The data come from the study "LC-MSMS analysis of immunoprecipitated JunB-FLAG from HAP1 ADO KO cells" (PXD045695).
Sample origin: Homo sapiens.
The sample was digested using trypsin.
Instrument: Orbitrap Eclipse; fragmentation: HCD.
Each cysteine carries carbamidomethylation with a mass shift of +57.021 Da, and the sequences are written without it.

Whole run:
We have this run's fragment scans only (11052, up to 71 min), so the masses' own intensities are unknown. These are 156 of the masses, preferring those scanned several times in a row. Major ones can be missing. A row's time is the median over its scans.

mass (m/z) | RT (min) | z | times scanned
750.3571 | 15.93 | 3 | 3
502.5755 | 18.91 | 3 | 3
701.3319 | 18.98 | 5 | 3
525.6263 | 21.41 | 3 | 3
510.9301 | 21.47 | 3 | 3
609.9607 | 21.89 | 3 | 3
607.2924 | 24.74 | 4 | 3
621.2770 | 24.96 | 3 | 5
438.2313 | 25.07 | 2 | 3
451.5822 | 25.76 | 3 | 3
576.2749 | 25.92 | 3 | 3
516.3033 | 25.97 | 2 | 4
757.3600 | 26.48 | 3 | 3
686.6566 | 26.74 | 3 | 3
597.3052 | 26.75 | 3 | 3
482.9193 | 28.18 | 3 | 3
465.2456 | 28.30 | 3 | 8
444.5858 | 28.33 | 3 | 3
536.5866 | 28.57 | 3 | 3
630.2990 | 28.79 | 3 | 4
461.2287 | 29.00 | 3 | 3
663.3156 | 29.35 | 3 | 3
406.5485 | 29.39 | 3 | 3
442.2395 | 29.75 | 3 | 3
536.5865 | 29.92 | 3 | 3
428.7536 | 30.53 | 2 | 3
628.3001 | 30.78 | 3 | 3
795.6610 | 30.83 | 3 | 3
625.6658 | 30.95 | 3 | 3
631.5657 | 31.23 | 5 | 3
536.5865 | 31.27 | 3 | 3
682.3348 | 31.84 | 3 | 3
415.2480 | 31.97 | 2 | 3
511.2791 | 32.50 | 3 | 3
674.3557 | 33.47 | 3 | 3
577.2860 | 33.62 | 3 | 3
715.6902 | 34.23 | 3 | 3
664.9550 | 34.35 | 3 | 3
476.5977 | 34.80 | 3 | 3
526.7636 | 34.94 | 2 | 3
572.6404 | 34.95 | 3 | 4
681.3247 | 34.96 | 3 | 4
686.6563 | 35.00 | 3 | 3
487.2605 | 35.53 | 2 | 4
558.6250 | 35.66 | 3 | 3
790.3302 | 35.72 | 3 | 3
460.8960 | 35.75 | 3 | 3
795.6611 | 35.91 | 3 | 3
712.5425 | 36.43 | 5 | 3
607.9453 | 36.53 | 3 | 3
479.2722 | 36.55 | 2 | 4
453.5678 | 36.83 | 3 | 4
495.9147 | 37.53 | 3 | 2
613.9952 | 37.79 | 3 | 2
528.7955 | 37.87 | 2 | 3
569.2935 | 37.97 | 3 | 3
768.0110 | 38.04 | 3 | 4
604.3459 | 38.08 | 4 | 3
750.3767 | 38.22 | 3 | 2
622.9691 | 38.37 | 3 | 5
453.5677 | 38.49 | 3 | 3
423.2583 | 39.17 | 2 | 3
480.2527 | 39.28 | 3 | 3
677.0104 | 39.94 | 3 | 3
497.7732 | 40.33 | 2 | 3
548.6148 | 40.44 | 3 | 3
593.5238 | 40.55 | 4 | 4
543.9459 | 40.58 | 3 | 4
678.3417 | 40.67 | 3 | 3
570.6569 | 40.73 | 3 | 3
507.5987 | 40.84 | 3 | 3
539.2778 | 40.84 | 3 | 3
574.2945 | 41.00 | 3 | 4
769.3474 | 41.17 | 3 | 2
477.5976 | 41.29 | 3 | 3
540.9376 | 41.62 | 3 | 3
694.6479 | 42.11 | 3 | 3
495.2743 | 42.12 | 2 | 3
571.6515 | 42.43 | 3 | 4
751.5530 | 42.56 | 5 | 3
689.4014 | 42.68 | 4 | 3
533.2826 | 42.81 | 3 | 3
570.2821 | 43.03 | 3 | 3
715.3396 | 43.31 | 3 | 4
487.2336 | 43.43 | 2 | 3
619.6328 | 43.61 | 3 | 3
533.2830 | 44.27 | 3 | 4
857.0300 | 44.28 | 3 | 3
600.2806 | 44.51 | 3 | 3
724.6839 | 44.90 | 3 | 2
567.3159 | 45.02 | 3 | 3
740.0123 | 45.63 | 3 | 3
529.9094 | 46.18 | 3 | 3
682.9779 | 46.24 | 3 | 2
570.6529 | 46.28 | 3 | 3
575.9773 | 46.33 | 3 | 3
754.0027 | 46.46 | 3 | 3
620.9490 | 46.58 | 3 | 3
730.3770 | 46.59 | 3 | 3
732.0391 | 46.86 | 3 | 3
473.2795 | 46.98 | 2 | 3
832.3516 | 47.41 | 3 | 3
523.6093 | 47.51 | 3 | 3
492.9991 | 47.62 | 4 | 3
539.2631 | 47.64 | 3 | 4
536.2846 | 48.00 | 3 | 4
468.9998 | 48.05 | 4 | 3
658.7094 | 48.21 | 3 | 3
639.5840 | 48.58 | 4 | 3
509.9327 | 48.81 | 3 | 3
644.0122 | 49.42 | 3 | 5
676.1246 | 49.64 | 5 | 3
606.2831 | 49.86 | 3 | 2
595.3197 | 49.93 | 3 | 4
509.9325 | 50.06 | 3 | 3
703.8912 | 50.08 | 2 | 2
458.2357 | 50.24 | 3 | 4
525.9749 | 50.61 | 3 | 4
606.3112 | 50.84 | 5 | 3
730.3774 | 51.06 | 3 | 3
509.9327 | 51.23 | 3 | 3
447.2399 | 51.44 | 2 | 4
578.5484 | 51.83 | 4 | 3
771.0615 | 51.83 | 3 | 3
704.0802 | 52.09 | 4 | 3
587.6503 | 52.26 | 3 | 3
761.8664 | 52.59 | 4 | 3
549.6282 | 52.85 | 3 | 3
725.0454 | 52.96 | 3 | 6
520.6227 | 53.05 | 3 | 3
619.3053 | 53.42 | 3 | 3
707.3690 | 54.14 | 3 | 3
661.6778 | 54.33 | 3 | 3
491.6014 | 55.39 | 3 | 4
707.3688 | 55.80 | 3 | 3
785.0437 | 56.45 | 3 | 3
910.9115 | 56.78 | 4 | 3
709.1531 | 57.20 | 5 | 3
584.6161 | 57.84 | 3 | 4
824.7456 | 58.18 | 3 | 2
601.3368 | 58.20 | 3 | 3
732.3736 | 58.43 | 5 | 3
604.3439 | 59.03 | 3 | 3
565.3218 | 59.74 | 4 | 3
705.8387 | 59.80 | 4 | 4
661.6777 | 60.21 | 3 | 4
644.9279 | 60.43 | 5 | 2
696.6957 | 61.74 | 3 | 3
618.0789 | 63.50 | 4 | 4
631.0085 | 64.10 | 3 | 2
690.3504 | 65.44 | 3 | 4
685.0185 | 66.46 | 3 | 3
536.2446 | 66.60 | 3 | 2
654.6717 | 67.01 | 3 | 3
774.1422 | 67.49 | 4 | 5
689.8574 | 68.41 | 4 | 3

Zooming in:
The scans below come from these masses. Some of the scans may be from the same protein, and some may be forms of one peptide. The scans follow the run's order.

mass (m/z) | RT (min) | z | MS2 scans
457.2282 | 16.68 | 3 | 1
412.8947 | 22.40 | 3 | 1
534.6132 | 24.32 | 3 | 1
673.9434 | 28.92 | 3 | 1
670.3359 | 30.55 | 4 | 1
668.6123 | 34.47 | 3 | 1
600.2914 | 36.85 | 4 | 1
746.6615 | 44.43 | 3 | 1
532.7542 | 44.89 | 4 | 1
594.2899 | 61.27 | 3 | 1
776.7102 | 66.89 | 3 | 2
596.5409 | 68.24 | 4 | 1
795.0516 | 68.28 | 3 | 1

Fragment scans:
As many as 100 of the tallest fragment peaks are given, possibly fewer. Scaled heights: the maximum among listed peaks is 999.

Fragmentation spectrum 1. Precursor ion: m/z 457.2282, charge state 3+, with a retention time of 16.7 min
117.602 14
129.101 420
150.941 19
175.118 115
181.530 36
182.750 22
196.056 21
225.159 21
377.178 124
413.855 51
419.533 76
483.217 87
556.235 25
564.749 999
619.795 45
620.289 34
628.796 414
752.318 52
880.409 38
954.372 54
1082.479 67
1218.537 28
Assigned peaks:
y1	175.118
b2-NH3	225.159
y3	377.178
y10(3+)	419.533
y8(2+)	483.217
y9-NH3(2+)	556.235
y9(2+)	564.749
y10-H2O(2+)	619.795
y10-NH3(2+)	620.289
y10(2+)	628.796
Likeliest peptide: IKYSRETDSDR 99%

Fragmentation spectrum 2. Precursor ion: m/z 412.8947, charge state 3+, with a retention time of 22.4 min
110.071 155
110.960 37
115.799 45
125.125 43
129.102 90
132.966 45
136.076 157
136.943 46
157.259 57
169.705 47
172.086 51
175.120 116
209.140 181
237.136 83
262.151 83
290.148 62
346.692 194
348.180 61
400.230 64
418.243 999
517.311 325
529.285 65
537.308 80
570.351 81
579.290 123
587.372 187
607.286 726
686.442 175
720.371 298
Assigned peaks:
Y immonium	136.076
y1	175.120
y2	262.151
y4-H2O	400.230
y4	418.243
y5	517.311
y10(2+)	537.308
a5	579.290
b5	607.286
b6	720.371
Likeliest peptide: YARSEIVGVSR 99%

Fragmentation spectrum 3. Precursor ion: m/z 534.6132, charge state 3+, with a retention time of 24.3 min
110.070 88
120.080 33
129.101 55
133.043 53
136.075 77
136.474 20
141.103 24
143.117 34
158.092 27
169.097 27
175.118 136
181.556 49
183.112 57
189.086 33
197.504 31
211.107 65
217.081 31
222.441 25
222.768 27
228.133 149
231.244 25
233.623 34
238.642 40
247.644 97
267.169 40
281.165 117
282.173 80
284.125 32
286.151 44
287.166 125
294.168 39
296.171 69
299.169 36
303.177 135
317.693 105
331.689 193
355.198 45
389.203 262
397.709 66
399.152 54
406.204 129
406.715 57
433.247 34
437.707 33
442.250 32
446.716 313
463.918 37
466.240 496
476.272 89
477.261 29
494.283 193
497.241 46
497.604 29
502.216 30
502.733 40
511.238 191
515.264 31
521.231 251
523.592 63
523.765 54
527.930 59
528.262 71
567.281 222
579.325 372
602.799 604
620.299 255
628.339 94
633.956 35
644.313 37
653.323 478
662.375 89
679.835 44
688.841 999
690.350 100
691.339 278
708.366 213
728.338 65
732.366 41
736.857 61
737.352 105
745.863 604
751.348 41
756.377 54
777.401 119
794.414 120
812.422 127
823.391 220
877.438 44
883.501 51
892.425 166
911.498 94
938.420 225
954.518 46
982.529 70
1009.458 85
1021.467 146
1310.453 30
Assigned peaks:
y1-NH3	158.092
y1	175.118
b8-H2O(2+)	397.709
y4	406.204
b8(2+)	406.715
y5	521.231
y6	620.299
b6	628.339
y7	691.339
b7-NH3	708.366
b8-H2O	794.414
b8	812.422
y9	877.438
a9	883.501
b9	911.498
b10	982.529
Likeliest peptide: TLREAGPSVAVDSSGR 99%

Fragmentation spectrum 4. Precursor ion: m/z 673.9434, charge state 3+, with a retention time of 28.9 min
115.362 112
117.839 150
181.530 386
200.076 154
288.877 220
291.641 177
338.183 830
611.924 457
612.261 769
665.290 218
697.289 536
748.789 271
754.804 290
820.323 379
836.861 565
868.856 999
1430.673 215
Assigned peaks:
y2	338.183
y16(3+)	611.924
y16(3+) 13C	612.261
y12-CH4SO(2+)	665.290
y12(2+)	697.289
y13(2+)	754.804
y14(2+)	820.323
y15(2+)	868.856
Likeliest peptide: EGPPMDYRGGDGTSM[Oxidation]DYR 90%

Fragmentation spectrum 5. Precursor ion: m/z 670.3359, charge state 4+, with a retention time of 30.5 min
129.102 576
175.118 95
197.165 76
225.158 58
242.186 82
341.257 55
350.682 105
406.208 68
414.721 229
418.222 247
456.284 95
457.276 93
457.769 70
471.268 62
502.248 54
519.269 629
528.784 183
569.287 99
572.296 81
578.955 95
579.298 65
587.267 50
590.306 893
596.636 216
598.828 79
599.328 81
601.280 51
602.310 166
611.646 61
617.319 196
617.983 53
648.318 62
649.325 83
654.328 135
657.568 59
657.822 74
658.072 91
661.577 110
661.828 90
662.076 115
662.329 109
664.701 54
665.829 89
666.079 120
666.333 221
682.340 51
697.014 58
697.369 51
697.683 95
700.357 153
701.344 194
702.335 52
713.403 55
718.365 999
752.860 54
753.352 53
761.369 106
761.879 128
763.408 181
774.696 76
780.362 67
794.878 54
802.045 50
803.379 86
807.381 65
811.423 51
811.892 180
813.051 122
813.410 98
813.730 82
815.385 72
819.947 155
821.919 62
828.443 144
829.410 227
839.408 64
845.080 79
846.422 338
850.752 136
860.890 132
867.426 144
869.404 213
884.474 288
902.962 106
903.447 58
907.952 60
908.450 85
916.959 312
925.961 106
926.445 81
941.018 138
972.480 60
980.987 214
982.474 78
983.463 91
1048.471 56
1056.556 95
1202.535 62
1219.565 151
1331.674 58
Assigned peaks:
y1	175.118
b2-NH3	225.158
b2	242.186
b3	341.257
y6-H2O(2+)	350.682
b7-NH3(2+)	406.208
y3	418.222
b4	456.284
b8(2+)	471.268
y4-NH3	502.248
y4	519.269
b9(2+)	528.784
y5-H2O	572.296
y5	590.306
y11-H2O(2+)	601.280
b17(3+)	611.646
b18(3+)	654.328
b12-NH3(2+)	657.822
p-H2O(4+)	665.829
p-NH3(4+)	666.079
b12(2+)	666.333
b19(3+)	697.014
y6-H2O	700.357
y6-NH3	701.344
y6	718.365
y14-NH3(2+)	752.860
y14(2+)	761.369
y15-NH3(2+)	803.379
b7-NH3	811.423
y15(2+)	811.892
y22(3+)	813.051
b7	828.443
y7	846.422
y23(3+)	850.752
y16-NH3(2+)	860.890
b16(2+)	867.426
y16(2+)	869.404
b17-H2O(2+)	907.952
b17-NH3(2+)	908.450
b17(2+)	916.959
b18-NH3(2+)	972.480
b18(2+)	980.987
y18(2+)	983.463
b9	1056.556
y11-NH3	1202.535
y11	1219.565
b12	1331.674
Likeliest peptide: KLVDKEDIDTSSKGGCVQQATGWR 99%

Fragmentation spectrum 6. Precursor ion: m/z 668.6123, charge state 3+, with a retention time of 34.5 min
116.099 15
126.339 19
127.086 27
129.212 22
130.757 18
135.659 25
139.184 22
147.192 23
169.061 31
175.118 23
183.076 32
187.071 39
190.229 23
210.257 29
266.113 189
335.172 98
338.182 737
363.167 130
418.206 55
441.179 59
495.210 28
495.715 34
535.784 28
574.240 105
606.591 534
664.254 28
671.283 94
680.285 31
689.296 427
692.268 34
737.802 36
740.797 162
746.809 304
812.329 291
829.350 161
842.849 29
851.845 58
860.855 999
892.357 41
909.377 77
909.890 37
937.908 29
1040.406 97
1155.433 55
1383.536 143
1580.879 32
Relative to scan 4, the neutral mass is about 15.99 Da lighter. Recurring here: that scan's y2. Shifted by that mass, divided by the ion's charge: scan 4's y12(2+) to 689.296, y13(2+) to 746.809, y14(2+) to 812.329, y15(2+) to 860.855, y16(3+) to 606.591.
Assigned peaks:
b2-H2O	169.061
y1	175.118
b2	187.071
b3-H2O	266.113
y2	338.182
b4-H2O	363.167
internal-PPMD	441.179
y15(3+)	574.240
y16(3+)	606.591
y5	671.283
y12-H2O(2+)	680.285
y12(2+)	689.296
y13-H2O(2+)	737.802
y13(2+)	746.809
y14(2+)	812.329
y7	829.350
y15-H2O(2+)	851.845
y15(2+)	860.855
y16(2+)	909.377
y10-H2O	1040.406
Likeliest peptide: EGPPMDYRGGDGTSMDYR 99%

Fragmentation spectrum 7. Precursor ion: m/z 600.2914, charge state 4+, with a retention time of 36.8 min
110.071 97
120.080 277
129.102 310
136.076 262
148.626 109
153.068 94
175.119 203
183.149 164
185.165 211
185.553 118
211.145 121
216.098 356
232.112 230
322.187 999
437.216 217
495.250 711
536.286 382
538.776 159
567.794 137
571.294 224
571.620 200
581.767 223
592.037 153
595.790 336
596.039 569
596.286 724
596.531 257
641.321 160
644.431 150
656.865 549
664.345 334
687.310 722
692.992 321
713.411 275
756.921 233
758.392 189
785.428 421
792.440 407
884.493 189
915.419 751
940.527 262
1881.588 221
Assigned peaks:
F immonium	120.080
y1	175.119
y2	322.187
y3	437.216
y12(3+)	495.250
y4	536.286
y14(3+)	571.294
p-H2O(4+)	595.790
p-NH3(4+)	596.039
p-NH3(4+) 13C	596.286
p-NH3(4+) 13C2	596.531
y5	664.345
b6	687.310
b18(3+)	692.992
b8	915.419
Likeliest peptide: NRDVSDLDFRDKDGTQVDFR 90%

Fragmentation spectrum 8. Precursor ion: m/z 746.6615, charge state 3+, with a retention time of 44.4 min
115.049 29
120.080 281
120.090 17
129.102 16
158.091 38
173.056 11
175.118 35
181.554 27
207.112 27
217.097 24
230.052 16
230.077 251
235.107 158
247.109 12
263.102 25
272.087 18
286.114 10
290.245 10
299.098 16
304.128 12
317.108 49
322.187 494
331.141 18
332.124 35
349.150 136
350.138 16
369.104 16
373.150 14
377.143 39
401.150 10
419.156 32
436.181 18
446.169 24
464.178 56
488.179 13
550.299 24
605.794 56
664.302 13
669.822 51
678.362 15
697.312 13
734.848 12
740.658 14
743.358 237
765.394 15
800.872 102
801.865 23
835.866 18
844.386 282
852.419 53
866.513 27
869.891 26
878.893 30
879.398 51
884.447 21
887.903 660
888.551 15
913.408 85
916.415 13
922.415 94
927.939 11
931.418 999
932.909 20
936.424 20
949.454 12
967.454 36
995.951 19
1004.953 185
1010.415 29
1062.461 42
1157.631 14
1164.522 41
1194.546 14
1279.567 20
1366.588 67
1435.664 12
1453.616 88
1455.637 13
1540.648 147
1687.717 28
Assigned peaks:
b2	115.049
F immonium	120.080
y1-NH3	158.091
internal-GD	173.056
y1	175.118
internal-FS-CO	207.112
internal-FS-H2O	217.097
b3	230.077
internal-FS	235.107
internal-DF	263.102
y2	322.187
a4	349.150
b4	377.143
a5	436.181
b5-H2O	446.169
b5	464.178
y4	550.299
y10(2+)	605.794
y11(2+)	669.822
y5	678.362
y12-NH3(2+)	734.848
p-H2O(3+)	740.658
y12(2+)	743.358
y6	765.394
y13(2+)	800.872
y14-NH3(2+)	835.866
y14(2+)	844.386
y7	852.419
y15-H2O(2+)	878.893
y15-NH3(2+)	879.398
y15(2+)	887.903
y16-H2O(2+)	922.415
y16(2+)	931.418
y8	967.454
y17-H2O(2+)	995.951
y17(2+)	1004.953
y18(2+)	1062.461
Likeliest peptide: GGDFSSSDFQSRDSSQLDFR 99%

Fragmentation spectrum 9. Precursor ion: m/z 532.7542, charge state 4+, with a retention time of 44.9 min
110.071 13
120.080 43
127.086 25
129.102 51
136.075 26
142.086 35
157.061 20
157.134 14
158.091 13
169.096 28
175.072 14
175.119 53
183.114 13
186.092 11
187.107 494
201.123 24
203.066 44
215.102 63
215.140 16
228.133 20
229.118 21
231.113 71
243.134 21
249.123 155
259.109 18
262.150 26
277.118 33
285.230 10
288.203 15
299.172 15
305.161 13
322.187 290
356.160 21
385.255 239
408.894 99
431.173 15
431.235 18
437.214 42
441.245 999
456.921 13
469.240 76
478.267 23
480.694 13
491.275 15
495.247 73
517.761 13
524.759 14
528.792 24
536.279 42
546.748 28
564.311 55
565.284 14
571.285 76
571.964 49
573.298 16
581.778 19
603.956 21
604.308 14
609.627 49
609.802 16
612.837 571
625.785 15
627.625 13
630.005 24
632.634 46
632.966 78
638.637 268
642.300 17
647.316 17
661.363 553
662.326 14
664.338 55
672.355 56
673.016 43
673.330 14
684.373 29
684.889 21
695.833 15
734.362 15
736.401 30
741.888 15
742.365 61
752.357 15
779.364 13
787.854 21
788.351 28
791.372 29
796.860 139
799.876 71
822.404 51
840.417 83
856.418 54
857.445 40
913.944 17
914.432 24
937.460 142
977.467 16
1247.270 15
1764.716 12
Relative to scan 7, the neutral mass is about 270.15 Da lighter. Shared peaks include scan 7's y1, y2, y3, y4, y5, y12(3+) and y14(3+).
Assigned peaks:
F immonium	120.080
y1-NH3	158.091
y1	175.119
a2	187.107
b2	215.102
y2-NH3	305.161
y2	322.187
internal-SDLD	431.173
y3	437.214
y12(3+)	495.247
y9-NH3(2+)	524.759
y4	536.279
y14(3+)	571.285
y10-H2O(2+)	581.778
y15(3+)	609.627
y16(3+)	638.637
y5-NH3	647.316
y5	664.338
y12(2+)	742.365
b14-H2O(2+)	787.854
b14-NH3(2+)	788.351
y13-NH3(2+)	791.372
b14(2+)	796.860
y13(2+)	799.876
y7	822.404
y14(2+)	856.418
y15(2+)	913.944
Likeliest peptide: DVSDLDFRDKDGTQVDFR 99%

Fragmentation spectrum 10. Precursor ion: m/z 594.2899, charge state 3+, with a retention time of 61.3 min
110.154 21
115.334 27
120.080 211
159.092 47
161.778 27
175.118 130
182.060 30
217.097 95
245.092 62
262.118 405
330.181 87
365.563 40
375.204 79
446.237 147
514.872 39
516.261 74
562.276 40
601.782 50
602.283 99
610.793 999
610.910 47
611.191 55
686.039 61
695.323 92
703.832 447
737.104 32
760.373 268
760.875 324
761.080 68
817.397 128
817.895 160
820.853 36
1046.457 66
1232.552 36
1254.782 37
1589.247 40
Assigned peaks:
F immonium	120.080
W immonium	159.092
y1	175.118
b2-NH3	245.092
b2	262.118
b3	375.204
y4	446.237
y9(2+)	562.276
y10-H2O(2+)	601.782
b9-NH3(2+)	602.283
b9(2+)	610.793
y11-NH3(2+)	695.323
y11(2+)	703.832
y12(2+)	760.373
y12(2+) 13C	760.875
y13(2+)	817.397
y13(2+) 13C	817.895
Likeliest peptide: FNIWPGYRWDGVDR 99%

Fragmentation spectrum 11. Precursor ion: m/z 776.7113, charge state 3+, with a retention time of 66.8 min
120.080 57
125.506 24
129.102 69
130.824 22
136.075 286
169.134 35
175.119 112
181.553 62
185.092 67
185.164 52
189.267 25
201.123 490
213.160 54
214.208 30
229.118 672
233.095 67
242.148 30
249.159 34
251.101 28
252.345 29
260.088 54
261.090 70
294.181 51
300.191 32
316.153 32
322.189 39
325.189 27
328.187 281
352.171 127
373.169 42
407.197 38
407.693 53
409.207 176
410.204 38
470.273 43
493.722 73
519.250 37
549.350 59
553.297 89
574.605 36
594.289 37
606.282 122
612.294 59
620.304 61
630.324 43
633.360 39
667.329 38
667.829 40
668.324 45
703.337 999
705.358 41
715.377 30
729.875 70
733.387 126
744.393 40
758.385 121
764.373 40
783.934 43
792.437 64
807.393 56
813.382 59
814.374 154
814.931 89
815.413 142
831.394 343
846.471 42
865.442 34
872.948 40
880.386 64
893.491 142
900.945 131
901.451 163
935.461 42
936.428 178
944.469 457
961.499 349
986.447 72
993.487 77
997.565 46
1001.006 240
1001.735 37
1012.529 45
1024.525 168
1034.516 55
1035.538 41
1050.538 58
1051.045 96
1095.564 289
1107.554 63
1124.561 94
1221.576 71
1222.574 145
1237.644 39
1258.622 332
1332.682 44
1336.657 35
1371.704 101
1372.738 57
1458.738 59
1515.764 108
Assigned peaks:
Y immonium	136.075
y1	175.119
a2	233.095
b2	261.090
internal-PPV	294.181
y6(2+)	352.171
y7-H2O(2+)	407.197
y7-NH3(2+)	407.693
internal-PPVD	409.207
y4	519.250
internal-PNILD	553.297
y5	606.282
internal-PPVDPN	620.304
y11(2+)	668.324
y6	703.337
y7-H2O	813.382
y7-NH3	814.374
y7	831.394
b8	880.386
y8	944.469
y18(2+)	1034.516
y9	1107.554
b11	1221.576
y10	1222.574
Likeliest peptide: EMPPVDPNILDYIQPSTQDR 99%

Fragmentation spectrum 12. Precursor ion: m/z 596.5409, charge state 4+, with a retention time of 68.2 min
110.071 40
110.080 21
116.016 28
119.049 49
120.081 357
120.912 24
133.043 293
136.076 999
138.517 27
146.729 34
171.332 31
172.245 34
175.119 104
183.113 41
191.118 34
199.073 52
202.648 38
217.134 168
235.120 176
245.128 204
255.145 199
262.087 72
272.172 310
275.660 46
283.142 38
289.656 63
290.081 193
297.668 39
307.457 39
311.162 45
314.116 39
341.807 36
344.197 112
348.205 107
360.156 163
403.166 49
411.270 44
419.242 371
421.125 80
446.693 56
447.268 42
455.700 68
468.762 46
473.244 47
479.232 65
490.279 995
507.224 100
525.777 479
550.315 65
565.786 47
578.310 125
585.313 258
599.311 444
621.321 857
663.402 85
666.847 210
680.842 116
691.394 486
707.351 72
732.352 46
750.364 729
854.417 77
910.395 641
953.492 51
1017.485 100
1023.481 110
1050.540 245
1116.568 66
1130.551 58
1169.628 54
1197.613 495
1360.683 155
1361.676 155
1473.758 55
Assigned peaks:
H immonium	110.071
F immonium	120.081
C(cam) immonium	133.043
Y immonium	136.076
y1	175.119
a2	217.134
internal-PH	235.120
b2	245.128
y2-NH3	255.145
internal-CE-CO	262.087
y2	272.172
b5(2+)	289.656
internal-CE	290.081
y5(2+)	311.162
b3	344.197
internal-PHI	348.205
internal-PFD	360.156
internal-LCE	403.166
y3	419.242
internal-CEM	421.125
y7-H2O(2+)	446.693
y7(2+)	455.700
internal-IPFD	473.244
y4	490.279
internal-PFDF	507.224
b9(2+)	525.777
a5	550.315
b5	578.310
b10(2+)	599.311
y5	621.321
a6	663.402
b11(2+)	680.842
b6	691.394
internal-PHIPFD	707.351
y6-H2O	732.352
y6	750.364
y7	910.395
y8	1023.481
b9	1050.540
b10	1197.613
b11	1360.683
b11 13C	1361.676
b12	1473.758
Likeliest peptide: PFVPHIPFDFYLCEMAFPR 90%

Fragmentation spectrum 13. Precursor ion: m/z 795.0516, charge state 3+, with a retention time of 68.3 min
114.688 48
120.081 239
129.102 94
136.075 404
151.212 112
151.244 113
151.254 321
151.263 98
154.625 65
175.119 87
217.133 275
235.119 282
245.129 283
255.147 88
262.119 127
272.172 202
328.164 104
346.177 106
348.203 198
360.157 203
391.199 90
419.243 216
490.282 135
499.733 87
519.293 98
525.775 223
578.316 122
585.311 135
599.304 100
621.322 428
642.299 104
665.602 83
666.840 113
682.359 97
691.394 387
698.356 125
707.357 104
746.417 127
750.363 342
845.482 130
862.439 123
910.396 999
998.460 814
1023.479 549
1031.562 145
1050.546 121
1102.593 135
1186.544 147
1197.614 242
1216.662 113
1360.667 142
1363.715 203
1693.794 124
Same neutral mass as scan 12, in a different charge state and at about the same time. The peaks in common include scan 12's y1, y2, y3, y4, y5, y6, y7 and y8.
Assigned peaks:
F immonium	120.081
Y immonium	136.075
y1	175.119
a2	217.133
internal-PH	235.119
b2	245.129
y2-NH3	255.147
y2	272.172
internal-PHI	348.203
internal-PFD	360.157
y3	419.243
y4	490.282
b9(2+)	525.775
b5	578.316
b10(2+)	599.304
y5	621.322
b6	691.394
internal-PHIPFD	707.357
y6	750.363
y7	910.396
y8	1023.479
b9	1050.546
y9	1186.544
b10	1197.614
b11	1360.667
Likeliest peptide: PFVPHIPFDFYLCEMAFPR 90%
Further peaks fit a co-eluting peptide: RPLESDQGDPFTLFNVFNAWVQVKSER [z=4] - y4 519.293, y6 746.417, y7 845.482, b9 998.460, y8 1031.562, y11 1363.715

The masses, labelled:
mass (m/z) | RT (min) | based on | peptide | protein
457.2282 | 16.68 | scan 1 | IKYSRETDSDR | RBM6
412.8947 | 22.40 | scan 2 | YARSEIVGVSR | PKP2
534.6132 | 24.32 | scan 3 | TLREAGPSVAVDSSGR | PKP2
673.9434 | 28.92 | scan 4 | EGPPMDYRGGDGTSM[Oxidation]DYR | RBM6
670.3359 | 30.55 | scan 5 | KLVDKEDIDTSSKGGCVQQATGWR | RBM6
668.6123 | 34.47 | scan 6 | EGPPMDYRGGDGTSMDYR | RBM6
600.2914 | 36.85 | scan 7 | NRDVSDLDFRDKDGTQVDFR | RBM6
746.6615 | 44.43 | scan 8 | GGDFSSSDFQSRDSSQLDFR | RBM6
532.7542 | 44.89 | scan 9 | DVSDLDFRDKDGTQVDFR | RBM6
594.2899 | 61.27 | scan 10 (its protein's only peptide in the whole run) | FNIWPGYRWDGVDR | BUD13 (rests on one peptide)
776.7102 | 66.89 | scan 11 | EMPPVDPNILDYIQPSTQDR | RBM6
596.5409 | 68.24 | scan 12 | PFVPHIPFDFYLCEMAFPR | -
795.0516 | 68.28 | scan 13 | PFVPHIPFDFYLCEMAFPR | -

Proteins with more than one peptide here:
- Scans 1, 4, 5, 6, 7, 8, 9 and 11: 7 peptides of RNA-binding protein 6 (RBM6, P78332). These scans cover residues 97-116, 129-146, 217-236, 284-303 and 1031-1065 of its 1123 residues.
- Scans 2 and 3: 2 peptides of Plakophilin-2 (PKP2, Q99959). These scans cover residues 194-204 and 300-315 of its 881 residues.